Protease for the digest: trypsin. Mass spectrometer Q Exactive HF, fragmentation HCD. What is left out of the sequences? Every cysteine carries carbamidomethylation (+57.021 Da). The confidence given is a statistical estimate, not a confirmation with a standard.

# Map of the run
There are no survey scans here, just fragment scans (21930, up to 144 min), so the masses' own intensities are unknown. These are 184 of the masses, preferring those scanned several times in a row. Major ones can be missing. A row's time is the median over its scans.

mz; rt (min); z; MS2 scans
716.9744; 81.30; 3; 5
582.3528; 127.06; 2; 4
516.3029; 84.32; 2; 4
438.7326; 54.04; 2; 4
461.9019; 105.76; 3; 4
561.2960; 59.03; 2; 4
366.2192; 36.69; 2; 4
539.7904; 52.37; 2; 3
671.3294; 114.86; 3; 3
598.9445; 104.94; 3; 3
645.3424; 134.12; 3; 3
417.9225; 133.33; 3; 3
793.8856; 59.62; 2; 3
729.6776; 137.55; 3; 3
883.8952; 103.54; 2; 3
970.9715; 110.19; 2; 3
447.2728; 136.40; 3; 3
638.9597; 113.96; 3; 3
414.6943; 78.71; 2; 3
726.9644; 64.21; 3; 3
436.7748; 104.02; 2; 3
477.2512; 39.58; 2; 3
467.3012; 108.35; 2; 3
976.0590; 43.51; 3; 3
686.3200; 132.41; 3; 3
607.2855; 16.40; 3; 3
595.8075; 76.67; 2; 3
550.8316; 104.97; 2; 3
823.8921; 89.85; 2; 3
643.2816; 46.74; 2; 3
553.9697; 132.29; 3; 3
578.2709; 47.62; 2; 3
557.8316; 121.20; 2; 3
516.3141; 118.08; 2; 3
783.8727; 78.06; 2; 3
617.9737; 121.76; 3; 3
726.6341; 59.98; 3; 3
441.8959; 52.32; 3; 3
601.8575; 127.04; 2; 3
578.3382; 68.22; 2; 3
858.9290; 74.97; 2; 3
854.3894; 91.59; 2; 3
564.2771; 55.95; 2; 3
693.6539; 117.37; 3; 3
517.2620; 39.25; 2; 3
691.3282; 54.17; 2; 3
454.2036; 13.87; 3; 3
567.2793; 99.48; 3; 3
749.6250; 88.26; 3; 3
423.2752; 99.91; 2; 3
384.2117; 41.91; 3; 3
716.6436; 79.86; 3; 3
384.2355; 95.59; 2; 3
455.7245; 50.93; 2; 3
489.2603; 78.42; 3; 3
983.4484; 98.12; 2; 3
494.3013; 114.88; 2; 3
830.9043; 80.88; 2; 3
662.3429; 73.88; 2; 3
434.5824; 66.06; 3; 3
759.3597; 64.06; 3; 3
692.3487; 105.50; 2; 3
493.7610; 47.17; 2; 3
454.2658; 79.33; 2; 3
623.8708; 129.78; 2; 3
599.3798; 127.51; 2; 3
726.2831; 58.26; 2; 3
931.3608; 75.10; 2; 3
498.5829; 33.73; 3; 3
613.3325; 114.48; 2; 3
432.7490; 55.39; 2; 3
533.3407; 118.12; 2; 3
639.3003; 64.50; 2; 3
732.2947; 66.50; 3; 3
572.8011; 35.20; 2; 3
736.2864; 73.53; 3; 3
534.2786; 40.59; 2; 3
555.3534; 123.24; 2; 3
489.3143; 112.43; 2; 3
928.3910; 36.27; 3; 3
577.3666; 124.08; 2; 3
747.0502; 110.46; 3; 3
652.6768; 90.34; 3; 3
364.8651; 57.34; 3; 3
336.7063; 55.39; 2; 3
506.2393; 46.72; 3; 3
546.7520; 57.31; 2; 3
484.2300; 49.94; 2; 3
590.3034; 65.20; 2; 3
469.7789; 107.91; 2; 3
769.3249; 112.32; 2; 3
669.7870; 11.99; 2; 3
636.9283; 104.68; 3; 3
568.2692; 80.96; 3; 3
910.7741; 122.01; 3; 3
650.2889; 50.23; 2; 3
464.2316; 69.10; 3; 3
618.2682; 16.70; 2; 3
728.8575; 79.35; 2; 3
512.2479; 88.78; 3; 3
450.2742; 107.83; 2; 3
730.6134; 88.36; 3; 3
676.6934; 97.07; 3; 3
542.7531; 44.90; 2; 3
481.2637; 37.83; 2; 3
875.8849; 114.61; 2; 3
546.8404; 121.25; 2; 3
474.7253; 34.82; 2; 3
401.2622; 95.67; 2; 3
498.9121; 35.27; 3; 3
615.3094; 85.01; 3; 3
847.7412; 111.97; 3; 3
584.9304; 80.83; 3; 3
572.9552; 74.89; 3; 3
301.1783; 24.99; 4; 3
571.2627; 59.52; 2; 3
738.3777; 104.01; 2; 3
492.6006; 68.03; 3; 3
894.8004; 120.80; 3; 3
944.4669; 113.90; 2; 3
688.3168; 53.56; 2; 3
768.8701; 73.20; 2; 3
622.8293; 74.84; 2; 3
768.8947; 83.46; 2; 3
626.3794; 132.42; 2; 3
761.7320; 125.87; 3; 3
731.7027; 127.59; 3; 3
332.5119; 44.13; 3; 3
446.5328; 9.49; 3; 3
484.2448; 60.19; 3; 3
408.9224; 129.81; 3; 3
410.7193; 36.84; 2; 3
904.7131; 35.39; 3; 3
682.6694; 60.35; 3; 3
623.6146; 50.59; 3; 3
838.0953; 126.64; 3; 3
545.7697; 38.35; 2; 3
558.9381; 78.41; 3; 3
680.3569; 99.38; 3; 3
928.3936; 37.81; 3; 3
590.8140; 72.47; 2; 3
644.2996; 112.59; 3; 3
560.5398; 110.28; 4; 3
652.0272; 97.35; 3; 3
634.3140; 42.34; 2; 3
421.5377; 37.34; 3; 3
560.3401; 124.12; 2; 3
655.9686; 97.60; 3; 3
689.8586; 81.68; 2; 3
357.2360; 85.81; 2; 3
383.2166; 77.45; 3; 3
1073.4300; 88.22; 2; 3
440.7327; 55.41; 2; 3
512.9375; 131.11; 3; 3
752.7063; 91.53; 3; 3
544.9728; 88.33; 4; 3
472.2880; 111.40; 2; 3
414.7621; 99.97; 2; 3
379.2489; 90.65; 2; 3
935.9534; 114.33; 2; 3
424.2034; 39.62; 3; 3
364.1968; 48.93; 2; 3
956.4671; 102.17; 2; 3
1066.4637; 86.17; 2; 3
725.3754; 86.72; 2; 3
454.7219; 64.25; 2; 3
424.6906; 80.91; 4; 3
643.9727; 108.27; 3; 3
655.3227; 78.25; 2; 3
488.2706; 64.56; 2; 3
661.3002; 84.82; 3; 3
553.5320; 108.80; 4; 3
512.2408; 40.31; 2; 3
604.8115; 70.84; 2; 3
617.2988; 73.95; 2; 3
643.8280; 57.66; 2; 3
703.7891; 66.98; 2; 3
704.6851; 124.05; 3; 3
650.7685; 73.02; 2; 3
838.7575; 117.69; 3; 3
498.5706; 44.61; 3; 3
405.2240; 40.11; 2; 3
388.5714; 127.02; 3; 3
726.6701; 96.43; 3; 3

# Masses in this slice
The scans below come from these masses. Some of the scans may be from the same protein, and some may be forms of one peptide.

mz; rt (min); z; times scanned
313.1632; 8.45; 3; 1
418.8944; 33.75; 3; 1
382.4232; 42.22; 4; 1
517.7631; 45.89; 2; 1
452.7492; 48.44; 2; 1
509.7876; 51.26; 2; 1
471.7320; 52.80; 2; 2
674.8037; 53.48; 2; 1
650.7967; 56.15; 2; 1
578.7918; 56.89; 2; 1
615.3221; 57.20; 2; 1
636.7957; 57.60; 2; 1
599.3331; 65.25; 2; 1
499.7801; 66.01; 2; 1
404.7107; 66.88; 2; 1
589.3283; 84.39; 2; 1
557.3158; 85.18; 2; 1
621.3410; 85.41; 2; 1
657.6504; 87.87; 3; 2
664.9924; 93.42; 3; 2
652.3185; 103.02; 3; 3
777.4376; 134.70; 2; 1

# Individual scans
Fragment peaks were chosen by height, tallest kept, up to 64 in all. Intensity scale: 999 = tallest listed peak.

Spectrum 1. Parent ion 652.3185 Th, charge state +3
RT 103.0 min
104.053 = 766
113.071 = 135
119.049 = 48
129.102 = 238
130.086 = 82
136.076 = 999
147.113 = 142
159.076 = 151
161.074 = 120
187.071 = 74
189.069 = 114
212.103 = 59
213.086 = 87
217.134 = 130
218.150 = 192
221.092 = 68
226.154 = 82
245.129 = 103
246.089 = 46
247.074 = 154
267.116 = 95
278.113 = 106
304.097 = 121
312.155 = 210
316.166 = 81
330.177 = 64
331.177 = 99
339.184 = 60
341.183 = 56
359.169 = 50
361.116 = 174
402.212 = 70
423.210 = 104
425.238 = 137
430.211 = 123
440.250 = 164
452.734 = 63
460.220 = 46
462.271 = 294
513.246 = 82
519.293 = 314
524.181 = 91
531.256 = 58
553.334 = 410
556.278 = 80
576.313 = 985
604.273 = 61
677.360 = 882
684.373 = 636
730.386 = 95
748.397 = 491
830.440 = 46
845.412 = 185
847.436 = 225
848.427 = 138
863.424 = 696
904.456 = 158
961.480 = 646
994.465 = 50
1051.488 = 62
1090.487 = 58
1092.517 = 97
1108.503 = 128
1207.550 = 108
Peptide: KPDVIMYGGMDATGGPFAK
Confidence: 99%
Next best: none close
Ions assigned:
104.053: imm M
129.102: y_1-H2O+
130.086: y_1-NH3+
136.076: imm Y
147.113: y_1+
159.076: internal-TG
161.074: internal-GM-CO
187.071: internal-DA
189.069: internal-GM
212.103: internal-GGP
213.086: internal-PD
218.150: y_2+
221.092: internal-YG
226.154: b_2+
245.129: internal-IM
246.089: internal-GGM
247.074: internal-MD
278.113: internal-YGG
304.097: internal-GMD
312.155: internal-PDV
316.166: internal-PFA
330.177: y_7-H2O++
339.184: y_7++
341.183: b_3+
359.169: internal-GGPF
361.116: internal-GGMD
423.210: y_9-H2O++
425.238: internal-PDVI
440.250: b_4+
452.734: b_8++
462.271: y_4+
519.293: y_5+
553.334: b_5+
556.278: internal-PDVIM
576.313: y_6+
604.273: b_11++
677.360: y_7+
684.373: b_6+
730.386: y_8-H2O+
748.397: y_8+
845.412: y_9-H2O+
847.436: b_7+
863.424: y_9+
904.456: b_8+
961.480: b_9+
994.465: y_10+
1051.488: y_11+
1090.487: y_12-H2O+
1092.517: b_10+
1108.503: y_12+
1207.550: b_11+

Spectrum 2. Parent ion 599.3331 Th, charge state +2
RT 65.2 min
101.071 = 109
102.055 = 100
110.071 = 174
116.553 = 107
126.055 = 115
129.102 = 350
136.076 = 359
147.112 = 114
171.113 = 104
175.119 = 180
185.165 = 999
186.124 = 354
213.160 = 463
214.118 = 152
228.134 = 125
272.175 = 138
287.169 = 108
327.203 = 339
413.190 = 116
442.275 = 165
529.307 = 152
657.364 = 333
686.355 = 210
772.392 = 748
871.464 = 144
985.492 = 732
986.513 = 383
Peptide: VINVDQSPIGR
Confidence: 99%
Next best: none close
Ions assigned:
101.071: imm Q
171.113: internal-IG
175.119: y_1+
185.165: a_2+
186.124: internal-NV-CO
213.160: b_2+
214.118: internal-NV
228.134: internal-IN
327.203: b_3+
442.275: y_4+
529.307: y_5+
657.364: y_6+
772.392: y_7+
871.464: y_8+
985.492: y_9+

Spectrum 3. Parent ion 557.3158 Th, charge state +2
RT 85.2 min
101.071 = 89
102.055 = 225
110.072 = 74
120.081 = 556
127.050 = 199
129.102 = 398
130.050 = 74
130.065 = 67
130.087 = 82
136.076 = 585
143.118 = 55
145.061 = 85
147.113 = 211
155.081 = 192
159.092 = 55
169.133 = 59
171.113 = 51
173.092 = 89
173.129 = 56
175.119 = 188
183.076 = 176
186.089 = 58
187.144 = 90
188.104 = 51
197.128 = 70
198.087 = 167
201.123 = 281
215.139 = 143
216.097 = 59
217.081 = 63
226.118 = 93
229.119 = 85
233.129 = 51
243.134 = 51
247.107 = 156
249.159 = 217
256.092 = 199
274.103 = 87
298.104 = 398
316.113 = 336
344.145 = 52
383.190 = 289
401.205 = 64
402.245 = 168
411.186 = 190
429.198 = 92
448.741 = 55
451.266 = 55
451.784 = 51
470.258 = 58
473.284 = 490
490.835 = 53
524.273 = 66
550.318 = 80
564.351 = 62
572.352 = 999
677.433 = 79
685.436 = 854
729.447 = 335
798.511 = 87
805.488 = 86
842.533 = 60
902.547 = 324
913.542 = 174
Peptide: EADLLIVGQR
Confidence: 95%
Next best: none close
Ions assigned:
101.071: imm Q
102.055: a_1+
173.092: a_2+
175.119: y_1+
183.076: b_2-H2O+
298.104: b_3-H2O+
316.113: b_3+
401.205: a_4+
411.186: b_4-H2O+
429.198: b_4+
524.273: b_5-H2O+
572.352: y_5+
685.436: y_6+
913.542: y_8+

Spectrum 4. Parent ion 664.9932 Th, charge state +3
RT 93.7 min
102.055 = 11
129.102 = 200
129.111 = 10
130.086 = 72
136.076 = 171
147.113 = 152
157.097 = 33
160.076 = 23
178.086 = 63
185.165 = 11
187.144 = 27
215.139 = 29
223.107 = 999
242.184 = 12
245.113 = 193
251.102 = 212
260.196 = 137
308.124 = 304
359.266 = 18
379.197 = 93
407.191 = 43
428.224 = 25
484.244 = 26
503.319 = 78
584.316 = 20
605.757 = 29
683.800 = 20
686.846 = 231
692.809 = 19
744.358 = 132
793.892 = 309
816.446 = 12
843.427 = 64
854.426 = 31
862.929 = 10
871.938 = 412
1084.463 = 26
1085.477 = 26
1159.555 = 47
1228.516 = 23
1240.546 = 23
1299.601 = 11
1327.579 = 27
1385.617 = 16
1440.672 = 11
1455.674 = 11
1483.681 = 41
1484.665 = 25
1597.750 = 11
Peptide: SYGVVDGRPWEEDGSVIK
Confidence: 99%
Next best: none close
Ions assigned:
102.055: imm E
129.102: y_1-H2O+
130.086: y_1-NH3+
136.076: imm Y
147.113: y_1+
157.097: internal-GV
215.139: y_4-NH3++
223.107: a_2+
242.184: y_2-H2O+
251.102: b_2+
260.196: y_2+
308.124: b_3+
359.266: y_3+
379.197: a_4+
407.191: b_4+
428.224: internal-VDGR
503.319: y_5+
686.846: y_12++
744.358: y_13++
793.892: y_14++
843.427: y_15++
862.929: y_16-H2O++
871.938: y_16++
1159.555: y_10+

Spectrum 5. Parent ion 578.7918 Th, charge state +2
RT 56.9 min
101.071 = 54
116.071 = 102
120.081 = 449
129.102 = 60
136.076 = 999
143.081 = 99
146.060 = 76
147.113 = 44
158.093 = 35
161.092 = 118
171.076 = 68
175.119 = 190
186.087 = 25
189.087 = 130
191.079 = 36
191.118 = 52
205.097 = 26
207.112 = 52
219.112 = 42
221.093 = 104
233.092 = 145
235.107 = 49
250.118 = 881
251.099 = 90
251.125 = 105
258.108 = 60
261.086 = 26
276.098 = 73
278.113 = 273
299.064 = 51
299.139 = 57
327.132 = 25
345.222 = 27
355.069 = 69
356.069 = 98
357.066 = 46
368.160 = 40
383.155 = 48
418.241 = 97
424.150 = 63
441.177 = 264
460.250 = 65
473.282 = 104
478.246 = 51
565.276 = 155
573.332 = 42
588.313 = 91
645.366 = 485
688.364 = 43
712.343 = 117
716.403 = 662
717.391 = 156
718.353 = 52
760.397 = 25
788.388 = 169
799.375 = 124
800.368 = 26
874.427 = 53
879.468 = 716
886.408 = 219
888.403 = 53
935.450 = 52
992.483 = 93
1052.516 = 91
Peptide: NYYAGGIGSVR
Confidence: 99%
Next best: none close
Ions assigned:
136.076: imm Y
158.093: y_1-NH3+
175.119: y_1+
186.087: internal-AGG
207.112: internal-YA-CO
235.107: internal-YA
250.118: a_2+
261.086: b_2-NH3+
278.113: b_2+
299.139: internal-YY-CO
327.132: internal-YY
418.241: y_4+
424.150: b_3-NH3+
441.177: b_3+
645.366: y_7+
716.403: y_8+
879.468: y_9+

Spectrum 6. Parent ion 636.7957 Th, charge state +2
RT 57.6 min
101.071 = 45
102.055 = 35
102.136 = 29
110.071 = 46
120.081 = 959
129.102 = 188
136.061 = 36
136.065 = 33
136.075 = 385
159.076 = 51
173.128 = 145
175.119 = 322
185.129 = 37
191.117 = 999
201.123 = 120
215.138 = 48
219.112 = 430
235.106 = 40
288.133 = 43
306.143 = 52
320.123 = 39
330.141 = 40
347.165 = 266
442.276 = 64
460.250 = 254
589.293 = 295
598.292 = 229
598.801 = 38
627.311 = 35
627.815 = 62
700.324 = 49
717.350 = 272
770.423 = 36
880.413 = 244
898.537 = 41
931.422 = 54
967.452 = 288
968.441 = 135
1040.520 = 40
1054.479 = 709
Peptide: AFSSYQEIGDR
Confidence: 99%
Next best: none close
Ions assigned:
101.071: imm Q
102.055: imm E
120.081: imm F
136.075: imm Y
175.119: y_1+
191.117: a_2+
219.112: b_2+
235.106: internal-FS
288.133: b_3-H2O+
306.143: b_3+
330.141: y_3-NH3+
347.165: y_3+
460.250: y_4+
589.293: y_5+
700.324: y_6-NH3+
717.350: y_6+
880.413: y_7+
967.452: y_8+
1054.479: y_9+

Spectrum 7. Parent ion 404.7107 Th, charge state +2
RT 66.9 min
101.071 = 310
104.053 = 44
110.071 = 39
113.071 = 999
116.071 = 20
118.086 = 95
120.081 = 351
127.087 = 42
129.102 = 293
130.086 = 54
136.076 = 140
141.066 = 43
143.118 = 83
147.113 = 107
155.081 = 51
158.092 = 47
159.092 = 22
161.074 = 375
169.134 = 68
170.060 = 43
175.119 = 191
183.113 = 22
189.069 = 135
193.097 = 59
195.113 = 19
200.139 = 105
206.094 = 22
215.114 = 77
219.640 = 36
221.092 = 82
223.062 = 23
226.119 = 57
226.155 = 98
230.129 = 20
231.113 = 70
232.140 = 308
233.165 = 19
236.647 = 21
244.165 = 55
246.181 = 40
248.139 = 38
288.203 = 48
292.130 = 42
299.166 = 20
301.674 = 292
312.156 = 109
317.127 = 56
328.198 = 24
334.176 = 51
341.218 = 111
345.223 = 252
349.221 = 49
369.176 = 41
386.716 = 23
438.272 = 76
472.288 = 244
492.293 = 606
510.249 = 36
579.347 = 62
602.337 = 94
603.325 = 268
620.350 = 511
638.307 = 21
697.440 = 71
Peptide: GMQFLGR
Confidence: 99%
Next best: none close
Ions assigned:
101.071: imm Q
104.053: imm M
120.081: imm F
158.092: y_1-NH3+
161.074: a_2+
175.119: y_1+
189.069: b_2+
215.114: y_2-NH3+
232.140: y_2+
317.127: b_3+
328.198: y_3-NH3+
345.223: y_3+
492.293: y_4+
603.325: y_5-NH3+
620.350: y_5+

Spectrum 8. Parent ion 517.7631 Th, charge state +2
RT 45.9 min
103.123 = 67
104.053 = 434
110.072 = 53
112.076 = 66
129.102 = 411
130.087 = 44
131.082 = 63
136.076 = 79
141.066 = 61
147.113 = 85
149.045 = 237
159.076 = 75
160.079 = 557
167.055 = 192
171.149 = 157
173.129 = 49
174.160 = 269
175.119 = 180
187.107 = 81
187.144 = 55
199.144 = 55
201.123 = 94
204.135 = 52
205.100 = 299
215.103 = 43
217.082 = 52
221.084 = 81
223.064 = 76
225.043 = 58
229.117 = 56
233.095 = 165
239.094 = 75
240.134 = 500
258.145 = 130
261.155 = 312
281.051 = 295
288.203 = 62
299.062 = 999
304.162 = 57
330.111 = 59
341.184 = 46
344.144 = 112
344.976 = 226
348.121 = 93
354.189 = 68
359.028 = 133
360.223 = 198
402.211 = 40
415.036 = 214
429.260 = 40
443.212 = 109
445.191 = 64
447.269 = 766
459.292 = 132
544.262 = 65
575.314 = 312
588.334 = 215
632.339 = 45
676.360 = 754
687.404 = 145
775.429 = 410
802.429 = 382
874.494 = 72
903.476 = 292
Peptide: MTDVEVVGGK
Confidence: 99%
Next best: none close
Ions assigned:
104.053: imm M
129.102: y_1-H2O+
130.087: y_1-NH3+
147.113: y_1+
187.107: y_2-NH3+
204.135: y_2+
205.100: a_2+
233.095: b_2+
261.155: y_3+
330.111: b_3-H2O+
344.144: internal-DVE
348.121: b_3+
360.223: y_4+
443.212: internal-DVEV
445.191: internal-TDVE
459.292: y_5+
588.334: y_6+
687.404: y_7+
802.429: y_8+
903.476: y_9+

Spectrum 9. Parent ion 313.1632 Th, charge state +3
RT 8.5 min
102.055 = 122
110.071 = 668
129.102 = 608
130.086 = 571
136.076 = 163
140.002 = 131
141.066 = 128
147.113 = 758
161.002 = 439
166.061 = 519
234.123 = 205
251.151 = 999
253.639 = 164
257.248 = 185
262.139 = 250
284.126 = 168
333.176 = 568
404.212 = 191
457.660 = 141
Peptide: IHPGEAADK
Confidence: 99%
Next best: none close
Ions assigned:
102.055: imm E
110.071: imm H
129.102: y_1-H2O+
130.086: y_1-NH3+
147.113: y_1+
251.151: b_2+
262.139: y_2+
284.126: internal-PGE
333.176: y_3+
404.212: y_4+

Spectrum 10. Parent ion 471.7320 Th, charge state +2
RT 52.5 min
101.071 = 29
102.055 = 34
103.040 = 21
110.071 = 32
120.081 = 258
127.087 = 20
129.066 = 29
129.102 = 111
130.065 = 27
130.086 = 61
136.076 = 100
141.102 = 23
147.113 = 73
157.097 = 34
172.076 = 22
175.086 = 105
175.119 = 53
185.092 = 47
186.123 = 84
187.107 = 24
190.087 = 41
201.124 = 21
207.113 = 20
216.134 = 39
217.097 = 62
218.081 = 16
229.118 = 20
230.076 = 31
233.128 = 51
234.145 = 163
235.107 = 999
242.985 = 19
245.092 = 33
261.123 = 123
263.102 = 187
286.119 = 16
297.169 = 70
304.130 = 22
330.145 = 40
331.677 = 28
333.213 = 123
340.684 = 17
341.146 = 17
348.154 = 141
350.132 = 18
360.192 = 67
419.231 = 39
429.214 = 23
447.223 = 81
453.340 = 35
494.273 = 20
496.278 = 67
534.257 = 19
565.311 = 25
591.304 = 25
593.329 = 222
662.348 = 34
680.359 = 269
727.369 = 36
Peptide: DFSPYVSK
Confidence: 99%
Next best: none close
Ions assigned:
120.081: imm F
129.102: y_1-H2O+
130.086: y_1-NH3+
136.076: imm Y
147.113: y_1+
157.097: internal-SP-CO
185.092: internal-SP
187.107: internal-VS
216.134: y_2-H2O+
233.128: internal-PY-CO
234.145: y_2+
235.107: a_2+
245.092: b_2-H2O+
261.123: internal-PY
263.102: b_2+
297.169: y_5++
330.145: internal-SPY-H2O
331.677: y_6-H2O++
333.213: y_3+
340.684: y_6++
348.154: internal-SPY
350.132: b_3+
360.192: internal-PYV
447.223: internal-SPYV
496.278: y_4+
593.329: y_5+
662.348: y_6-H2O+
680.359: y_6+

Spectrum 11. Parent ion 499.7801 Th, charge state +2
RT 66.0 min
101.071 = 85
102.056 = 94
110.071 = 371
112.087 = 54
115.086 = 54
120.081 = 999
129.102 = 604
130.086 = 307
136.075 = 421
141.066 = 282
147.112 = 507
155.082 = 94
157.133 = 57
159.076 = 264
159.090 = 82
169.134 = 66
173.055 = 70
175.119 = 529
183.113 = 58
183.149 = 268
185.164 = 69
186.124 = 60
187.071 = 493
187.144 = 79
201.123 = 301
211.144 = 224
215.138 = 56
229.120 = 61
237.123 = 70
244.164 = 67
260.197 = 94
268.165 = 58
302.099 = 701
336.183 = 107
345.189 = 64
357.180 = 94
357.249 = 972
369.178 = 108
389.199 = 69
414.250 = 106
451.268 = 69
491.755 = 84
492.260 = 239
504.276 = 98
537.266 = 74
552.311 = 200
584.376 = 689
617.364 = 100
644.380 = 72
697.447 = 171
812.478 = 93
Peptide: ADDLGAVPLK
Confidence: 99%
Next best: none close
Ions assigned:
129.102: y_1-H2O+
130.086: y_1-NH3+
147.112: y_1+
159.076: a_2+
187.071: b_2+
260.197: y_2+
268.165: internal-AVP
302.099: b_3+
357.249: y_3+
584.376: y_6+
812.478: y_8+

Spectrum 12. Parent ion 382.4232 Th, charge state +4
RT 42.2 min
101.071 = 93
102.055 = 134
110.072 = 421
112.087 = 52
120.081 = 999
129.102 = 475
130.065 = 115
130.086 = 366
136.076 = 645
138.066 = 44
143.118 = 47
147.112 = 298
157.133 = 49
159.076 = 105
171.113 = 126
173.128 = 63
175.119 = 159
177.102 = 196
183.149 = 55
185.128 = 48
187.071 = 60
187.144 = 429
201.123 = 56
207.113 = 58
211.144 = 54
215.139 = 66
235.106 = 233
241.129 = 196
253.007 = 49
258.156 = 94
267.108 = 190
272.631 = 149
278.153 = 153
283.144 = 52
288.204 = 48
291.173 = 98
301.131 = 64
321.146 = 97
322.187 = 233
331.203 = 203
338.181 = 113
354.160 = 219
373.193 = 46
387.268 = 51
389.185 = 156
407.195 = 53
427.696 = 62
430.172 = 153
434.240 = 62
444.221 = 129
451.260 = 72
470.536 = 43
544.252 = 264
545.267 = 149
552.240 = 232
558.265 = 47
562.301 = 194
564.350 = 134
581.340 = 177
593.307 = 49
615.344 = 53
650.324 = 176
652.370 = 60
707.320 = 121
Peptide: TREGNDFYHEMK
Confidence: 99%
Next best: none close
Ions assigned:
102.055: imm E
110.072: imm H
112.087: imm R-NH3
120.081: imm F
129.102: y_1-H2O+
130.086: y_1-NH3+
136.076: imm Y
147.112: y_1+
159.076: internal-EG-CO
187.071: internal-EG
241.129: b_2-NH3+
258.156: b_2+
267.108: internal-HE
272.631: y_4++
278.153: y_2+
301.131: internal-YH
354.160: y_5++
389.185: y_3-H2O+
407.195: y_3+
427.696: y_6++
430.172: internal-YHE
444.221: b_4+
544.252: y_4+
552.240: b_9-NH3++
558.265: b_5+
707.320: y_5+

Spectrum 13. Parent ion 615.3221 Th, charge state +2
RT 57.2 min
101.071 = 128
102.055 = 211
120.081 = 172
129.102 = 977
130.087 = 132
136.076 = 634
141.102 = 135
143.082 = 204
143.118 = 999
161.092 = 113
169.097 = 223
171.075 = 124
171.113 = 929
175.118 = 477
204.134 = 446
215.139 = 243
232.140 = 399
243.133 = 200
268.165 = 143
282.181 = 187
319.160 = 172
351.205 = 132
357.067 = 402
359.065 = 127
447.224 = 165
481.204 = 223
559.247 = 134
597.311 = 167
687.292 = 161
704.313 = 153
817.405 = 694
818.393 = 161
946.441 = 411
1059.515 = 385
Peptide: AVLELQEQDGK
Confidence: 99%
Next best: none close
Ions assigned:
101.071: imm Q
102.055: imm E
129.102: y_1-H2O+
130.087: y_1-NH3+
143.118: a_2+
171.113: b_2+
204.134: y_2+
215.139: internal-LE-CO
243.133: internal-LE
319.160: y_3+
447.224: y_4+
559.247: y_5-NH3+
687.292: y_6-NH3+
704.313: y_6+
817.405: y_7+
946.441: y_8+
1059.515: y_9+

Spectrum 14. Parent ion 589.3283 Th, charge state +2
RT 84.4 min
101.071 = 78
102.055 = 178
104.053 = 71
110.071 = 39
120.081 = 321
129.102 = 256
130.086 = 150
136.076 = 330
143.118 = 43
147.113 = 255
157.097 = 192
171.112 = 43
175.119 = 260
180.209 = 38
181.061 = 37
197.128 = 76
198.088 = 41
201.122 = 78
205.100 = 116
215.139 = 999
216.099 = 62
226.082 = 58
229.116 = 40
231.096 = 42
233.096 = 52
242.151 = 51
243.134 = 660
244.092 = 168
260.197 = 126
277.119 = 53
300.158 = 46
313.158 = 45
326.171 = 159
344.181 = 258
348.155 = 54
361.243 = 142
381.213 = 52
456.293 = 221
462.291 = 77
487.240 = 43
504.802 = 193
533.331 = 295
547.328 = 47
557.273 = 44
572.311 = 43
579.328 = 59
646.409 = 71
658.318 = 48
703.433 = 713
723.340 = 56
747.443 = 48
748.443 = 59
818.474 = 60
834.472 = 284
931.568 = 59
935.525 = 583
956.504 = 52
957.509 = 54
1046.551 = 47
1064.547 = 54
Peptide: LETMGIATTIK
Confidence: 99%
Next best: none close
Ions assigned:
102.055: imm E
104.053: imm M
129.102: y_1-H2O+
130.086: y_1-NH3+
143.118: internal-GI-CO
147.113: y_1+
171.112: internal-GI
205.100: internal-TM-CO
215.139: a_2+
231.096: internal-ET
233.096: internal-TM
242.151: internal-GIA
243.134: b_2+
260.197: y_2+
326.171: b_3-H2O+
344.181: b_3+
361.243: y_3+
462.291: y_4+
533.331: y_5+
646.409: y_6+
703.433: y_7+
834.472: y_8+
935.525: y_9+
1046.551: y_10-H2O+
1064.547: y_10+

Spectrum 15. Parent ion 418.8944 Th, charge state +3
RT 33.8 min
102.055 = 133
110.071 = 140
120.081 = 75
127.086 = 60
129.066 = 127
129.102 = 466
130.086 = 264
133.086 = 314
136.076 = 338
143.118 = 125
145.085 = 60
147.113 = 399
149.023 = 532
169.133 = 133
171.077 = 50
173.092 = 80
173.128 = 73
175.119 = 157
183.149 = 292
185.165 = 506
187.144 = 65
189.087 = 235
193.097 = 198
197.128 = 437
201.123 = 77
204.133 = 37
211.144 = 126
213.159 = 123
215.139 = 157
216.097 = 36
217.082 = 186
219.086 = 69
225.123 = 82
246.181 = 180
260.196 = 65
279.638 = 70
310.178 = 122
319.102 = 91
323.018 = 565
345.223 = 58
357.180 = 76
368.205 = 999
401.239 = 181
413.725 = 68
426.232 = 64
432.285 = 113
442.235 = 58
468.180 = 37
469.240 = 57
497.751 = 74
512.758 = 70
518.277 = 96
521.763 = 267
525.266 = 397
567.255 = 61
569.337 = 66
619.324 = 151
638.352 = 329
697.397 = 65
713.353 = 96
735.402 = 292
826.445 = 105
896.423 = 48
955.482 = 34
Peptide: unknown

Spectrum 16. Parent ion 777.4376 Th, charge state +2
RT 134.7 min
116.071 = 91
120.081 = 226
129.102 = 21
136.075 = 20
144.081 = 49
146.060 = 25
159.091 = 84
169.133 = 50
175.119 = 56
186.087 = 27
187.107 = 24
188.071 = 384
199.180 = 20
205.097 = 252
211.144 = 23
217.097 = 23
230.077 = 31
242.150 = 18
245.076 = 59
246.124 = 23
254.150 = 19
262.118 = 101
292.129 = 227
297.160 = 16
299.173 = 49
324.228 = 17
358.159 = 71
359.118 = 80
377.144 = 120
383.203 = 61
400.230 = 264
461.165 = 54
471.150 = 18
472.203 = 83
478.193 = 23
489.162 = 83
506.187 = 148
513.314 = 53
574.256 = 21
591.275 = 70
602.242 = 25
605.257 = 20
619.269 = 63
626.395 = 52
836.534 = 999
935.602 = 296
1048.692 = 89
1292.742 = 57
Peptide: FNDEIVPILIPQR
Confidence: 99%
Next best: none close
Ions assigned:
120.081: imm F
175.119: y_1+
211.144: internal-PI
230.077: internal-ND
245.076: internal-DE
262.118: b_2+
324.228: internal-PIL
358.159: internal-DEI
359.118: internal-NDE
377.144: b_3+
383.203: y_3-NH3+
400.230: y_3+
472.203: internal-NDEI
478.193: a_4+
489.162: b_4-NH3+
506.187: b_4+
513.314: y_4+
591.275: a_5+
602.242: b_5-NH3+
619.269: b_5+
626.395: y_5+
836.534: y_7+
935.602: y_8+
1048.692: y_9+

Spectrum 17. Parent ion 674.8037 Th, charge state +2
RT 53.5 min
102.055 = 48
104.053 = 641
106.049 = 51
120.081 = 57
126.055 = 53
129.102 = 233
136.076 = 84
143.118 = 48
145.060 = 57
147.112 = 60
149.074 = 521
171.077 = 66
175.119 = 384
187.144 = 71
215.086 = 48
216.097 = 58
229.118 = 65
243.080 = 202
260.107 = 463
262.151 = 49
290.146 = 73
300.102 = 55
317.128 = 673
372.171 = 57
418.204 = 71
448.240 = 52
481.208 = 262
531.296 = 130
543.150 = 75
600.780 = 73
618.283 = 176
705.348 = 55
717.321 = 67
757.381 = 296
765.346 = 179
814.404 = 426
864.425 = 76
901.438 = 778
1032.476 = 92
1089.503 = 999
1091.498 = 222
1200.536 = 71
Peptide: MQGMSGPELQDR
Confidence: 99%
Next best: none close
Ions assigned:
102.055: imm E
104.053: imm M
145.060: internal-SG
175.119: y_1+
243.080: b_2-NH3+
260.107: b_2+
290.146: y_2+
300.102: b_3-NH3+
317.128: b_3+
418.204: y_3+
757.381: y_6+
814.404: y_7+
901.438: y_8+
1032.476: y_9+
1089.503: y_10+
1200.536: y_11-NH3+

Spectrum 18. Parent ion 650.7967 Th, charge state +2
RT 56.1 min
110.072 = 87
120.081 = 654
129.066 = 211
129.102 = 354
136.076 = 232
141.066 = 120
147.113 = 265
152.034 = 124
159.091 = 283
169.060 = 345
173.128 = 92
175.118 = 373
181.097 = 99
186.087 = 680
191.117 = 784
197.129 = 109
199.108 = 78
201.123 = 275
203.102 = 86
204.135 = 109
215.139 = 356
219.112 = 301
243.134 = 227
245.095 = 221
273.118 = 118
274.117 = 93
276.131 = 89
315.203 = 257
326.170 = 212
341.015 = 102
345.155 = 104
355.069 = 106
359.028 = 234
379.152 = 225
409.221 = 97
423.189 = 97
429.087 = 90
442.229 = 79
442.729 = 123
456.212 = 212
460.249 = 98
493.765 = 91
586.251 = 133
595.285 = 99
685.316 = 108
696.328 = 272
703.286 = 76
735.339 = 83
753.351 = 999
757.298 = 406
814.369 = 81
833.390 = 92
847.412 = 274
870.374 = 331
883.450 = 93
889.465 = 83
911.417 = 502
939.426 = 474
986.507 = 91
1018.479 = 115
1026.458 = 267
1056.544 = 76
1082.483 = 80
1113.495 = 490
Peptide: AFGNPEVYM(+15.99)EK
Confidence: 99%
Next best: none close
Ions assigned:
120.081: imm F
129.102: y_1-H2O+
136.076: imm Y
147.113: y_1+
191.117: a_2+
219.112: b_2+
276.131: b_3+
326.170: internal-PEV
423.189: y_3+
456.212: y_7++
586.251: y_4+
685.316: y_5+
814.369: y_6+
911.417: y_7+
1018.479: y_9-CH4SO+
1082.483: y_9+

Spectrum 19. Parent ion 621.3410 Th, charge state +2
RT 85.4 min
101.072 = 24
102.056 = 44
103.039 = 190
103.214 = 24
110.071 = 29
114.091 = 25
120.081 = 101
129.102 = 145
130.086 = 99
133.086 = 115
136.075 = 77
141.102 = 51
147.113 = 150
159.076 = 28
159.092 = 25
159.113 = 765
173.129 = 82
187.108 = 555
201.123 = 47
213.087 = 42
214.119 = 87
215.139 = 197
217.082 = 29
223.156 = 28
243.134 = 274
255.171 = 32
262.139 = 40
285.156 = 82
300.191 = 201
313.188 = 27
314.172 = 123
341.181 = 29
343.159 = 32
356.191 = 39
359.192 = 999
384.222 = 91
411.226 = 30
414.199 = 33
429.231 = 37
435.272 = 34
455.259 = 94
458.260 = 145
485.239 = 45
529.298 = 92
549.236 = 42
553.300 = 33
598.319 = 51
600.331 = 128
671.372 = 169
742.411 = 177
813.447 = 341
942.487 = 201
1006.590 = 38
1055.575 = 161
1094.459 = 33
Peptide: SVLEAAAAVPDKA
Confidence: 99%
Next best: none close
Ions assigned:
102.056: imm E
159.113: a_2+
187.108: b_2+
201.123: y_2-NH3+
213.087: internal-PD
214.119: internal-AAA
215.139: internal-LE-CO
243.134: internal-LE
285.156: internal-AAAA
300.191: b_3+
313.188: internal-AAAV
314.172: internal-LEA
341.181: internal-PDK
343.159: internal-EAAA
411.226: b_4-H2O+
429.231: b_4+
529.298: y_5+
553.300: b_6-H2O+
600.331: y_6+
671.372: y_7+
742.411: y_8+
813.447: y_9+
942.487: y_10+
1055.575: y_11+

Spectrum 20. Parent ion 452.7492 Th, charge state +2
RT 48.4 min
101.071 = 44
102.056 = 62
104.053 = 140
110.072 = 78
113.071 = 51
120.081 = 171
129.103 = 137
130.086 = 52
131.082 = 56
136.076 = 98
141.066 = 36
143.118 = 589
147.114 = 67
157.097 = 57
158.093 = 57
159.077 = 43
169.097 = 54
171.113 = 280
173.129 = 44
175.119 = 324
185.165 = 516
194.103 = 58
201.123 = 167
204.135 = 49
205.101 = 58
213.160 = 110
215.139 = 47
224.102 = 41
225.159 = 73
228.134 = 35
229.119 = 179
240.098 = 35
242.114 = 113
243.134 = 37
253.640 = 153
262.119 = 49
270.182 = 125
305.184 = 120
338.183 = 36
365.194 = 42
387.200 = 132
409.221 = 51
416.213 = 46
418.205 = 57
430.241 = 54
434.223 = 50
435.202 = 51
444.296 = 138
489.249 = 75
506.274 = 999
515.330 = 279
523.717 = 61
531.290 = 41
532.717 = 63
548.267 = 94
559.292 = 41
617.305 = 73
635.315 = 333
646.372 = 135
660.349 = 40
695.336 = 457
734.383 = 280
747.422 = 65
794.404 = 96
Peptide: GLVEPAYR
Confidence: 99%
Next best: none close
Ions assigned:
102.056: imm E
136.076: imm Y
143.118: a_2+
158.093: y_1-NH3+
169.097: internal-PA
171.113: b_2+
175.119: y_1+
185.165: internal-LV-CO
201.123: internal-VE-CO
213.160: internal-LV
229.119: internal-VE
253.640: y_4++
270.182: b_3+
338.183: y_2+
409.221: y_3+
489.249: y_4-NH3+
506.274: y_4+
617.305: y_5-H2O+
635.315: y_5+
734.383: y_6+

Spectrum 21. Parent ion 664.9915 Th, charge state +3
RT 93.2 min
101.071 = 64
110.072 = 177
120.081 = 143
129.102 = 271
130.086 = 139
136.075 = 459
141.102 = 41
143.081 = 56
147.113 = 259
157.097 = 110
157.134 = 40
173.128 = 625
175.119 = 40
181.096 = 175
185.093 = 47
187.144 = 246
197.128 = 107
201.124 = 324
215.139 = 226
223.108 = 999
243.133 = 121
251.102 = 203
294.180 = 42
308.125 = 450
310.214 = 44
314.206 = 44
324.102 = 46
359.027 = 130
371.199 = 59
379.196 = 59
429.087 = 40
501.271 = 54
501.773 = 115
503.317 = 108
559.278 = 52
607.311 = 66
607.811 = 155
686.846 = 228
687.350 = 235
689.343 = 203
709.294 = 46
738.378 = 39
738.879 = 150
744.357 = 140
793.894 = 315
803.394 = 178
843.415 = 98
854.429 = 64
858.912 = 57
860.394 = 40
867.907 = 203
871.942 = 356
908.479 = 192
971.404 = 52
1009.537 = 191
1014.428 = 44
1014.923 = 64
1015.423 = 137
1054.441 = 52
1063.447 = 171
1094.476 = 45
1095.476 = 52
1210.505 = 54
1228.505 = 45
Same precursor as scan 4. Shared peaks include that scan's b_3+, y_1+, y_5+, y_12++, y_13++, y_14++, y_15++ and y_16++.
Peptide: SYGVVDGRPWEEDGSVIK
Confidence: 90%
Next best: none close
Ions assigned:
129.102: y_1-H2O+
130.086: y_1-NH3+
136.075: imm Y
147.113: y_1+
157.097: internal-GV
215.139: y_4-NH3++
223.108: a_2+
251.102: b_2+
308.125: b_3+
503.317: y_5+
559.278: b_10++
686.846: y_12++
687.350: y_12++ isotope
744.357: y_13++
793.894: y_14++
843.415: y_15++
871.942: y_16++

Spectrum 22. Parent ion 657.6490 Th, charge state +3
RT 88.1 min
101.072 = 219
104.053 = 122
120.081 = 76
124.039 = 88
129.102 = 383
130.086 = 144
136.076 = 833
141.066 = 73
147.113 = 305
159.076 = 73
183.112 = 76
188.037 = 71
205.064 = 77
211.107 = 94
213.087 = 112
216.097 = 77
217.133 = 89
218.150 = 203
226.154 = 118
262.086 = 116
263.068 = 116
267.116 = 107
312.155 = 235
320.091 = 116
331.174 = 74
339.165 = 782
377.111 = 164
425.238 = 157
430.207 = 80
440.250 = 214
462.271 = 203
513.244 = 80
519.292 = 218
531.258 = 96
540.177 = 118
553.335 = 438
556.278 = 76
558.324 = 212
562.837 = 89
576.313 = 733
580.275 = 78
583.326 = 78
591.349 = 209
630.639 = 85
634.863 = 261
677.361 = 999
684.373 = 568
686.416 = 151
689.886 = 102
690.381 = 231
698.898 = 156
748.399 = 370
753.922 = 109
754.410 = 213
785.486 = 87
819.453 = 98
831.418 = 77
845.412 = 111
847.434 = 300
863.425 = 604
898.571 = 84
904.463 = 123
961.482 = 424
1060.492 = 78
Against scan 1, this peptide measures about 15.99 Da heavier. Shared peaks include that scan's y_1+, y_2+, y_4+, y_5+, y_6+, y_7+, y_8+ and y_9+.
Peptide: KPDVIMYGGM(+15.99)DATGGPFAK
Confidence: 99%
Next best: none close
Ions assigned:
104.053: imm M
120.081: imm F
129.102: y_1-H2O+
130.086: y_1-NH3+
136.076: imm Y
141.066: internal-TG-H2O
147.113: y_1+
159.076: internal-TG
183.112: y_3++
205.064: internal-GM(+15.99)
213.087: internal-PD
216.097: internal-TGG
218.150: y_2+
226.154: b_2+
262.086: internal-GGM(+15.99)
263.068: internal-M(+15.99)D
312.155: internal-PDV
320.091: internal-GM(+15.99)D
377.111: internal-GGM(+15.99)D
425.238: internal-PDVI
440.250: b_4+
462.271: y_4+
519.292: y_5+
553.335: b_5+
556.278: internal-PDVIM
576.313: y_6+
677.361: y_7+
684.373: b_6+
748.399: y_8+
845.412: y_9-H2O+
847.434: b_7+
863.425: y_9+
904.463: b_8+
961.482: b_9+

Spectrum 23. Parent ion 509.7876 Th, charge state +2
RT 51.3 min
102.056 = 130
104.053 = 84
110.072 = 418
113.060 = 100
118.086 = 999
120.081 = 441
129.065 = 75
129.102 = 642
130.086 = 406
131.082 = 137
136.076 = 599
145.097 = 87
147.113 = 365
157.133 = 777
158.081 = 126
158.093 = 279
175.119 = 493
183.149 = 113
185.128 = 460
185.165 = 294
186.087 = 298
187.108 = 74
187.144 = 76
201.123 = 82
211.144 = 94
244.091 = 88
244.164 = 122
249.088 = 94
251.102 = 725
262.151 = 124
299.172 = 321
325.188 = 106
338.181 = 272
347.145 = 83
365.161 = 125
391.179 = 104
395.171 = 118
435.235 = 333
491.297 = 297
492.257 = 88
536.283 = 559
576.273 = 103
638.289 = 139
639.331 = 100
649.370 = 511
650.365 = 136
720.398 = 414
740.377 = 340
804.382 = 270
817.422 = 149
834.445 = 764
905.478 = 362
Peptide: IANAITPYR
Confidence: 99%
Next best: none close
Ions assigned:
136.076: imm Y
157.133: a_2+
158.093: y_1-NH3+
175.119: y_1+
185.128: b_2+
186.087: internal-AN
299.172: b_3+
325.188: y_5++
338.181: y_2+
435.235: y_3+
536.283: y_4+
649.370: y_5+
720.398: y_6+
817.422: y_7-NH3+
834.445: y_7+
905.478: y_8+

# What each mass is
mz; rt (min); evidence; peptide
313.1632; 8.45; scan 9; IHPGEAADK
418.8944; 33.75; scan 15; not assigned
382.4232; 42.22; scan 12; TREGNDFYHEMK
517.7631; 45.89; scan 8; MTDVEVVGGK
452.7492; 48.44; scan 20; GLVEPAYR
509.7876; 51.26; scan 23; IANAITPYR
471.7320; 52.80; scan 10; DFSPYVSK
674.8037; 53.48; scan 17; MQGMSGPELQDR
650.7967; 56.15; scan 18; AFGNPEVYM(+15.99)EK
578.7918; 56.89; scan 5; NYYAGGIGSVR
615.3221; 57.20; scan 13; AVLELQEQDGK
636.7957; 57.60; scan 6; AFSSYQEIGDR
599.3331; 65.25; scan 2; VINVDQSPIGR
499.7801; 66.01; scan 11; ADDLGAVPLK
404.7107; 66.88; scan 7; GMQFLGR
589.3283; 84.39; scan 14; LETMGIATTIK
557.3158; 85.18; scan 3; EADLLIVGQR
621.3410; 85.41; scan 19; SVLEAAAAVPDKA
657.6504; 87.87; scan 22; KPDVIMYGGM(+15.99)DATGGPFAK
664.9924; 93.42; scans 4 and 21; SYGVVDGRPWEEDGSVIK
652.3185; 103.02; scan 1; KPDVIMYGGMDATGGPFAK
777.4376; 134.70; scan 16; FNDEIVPILIPQR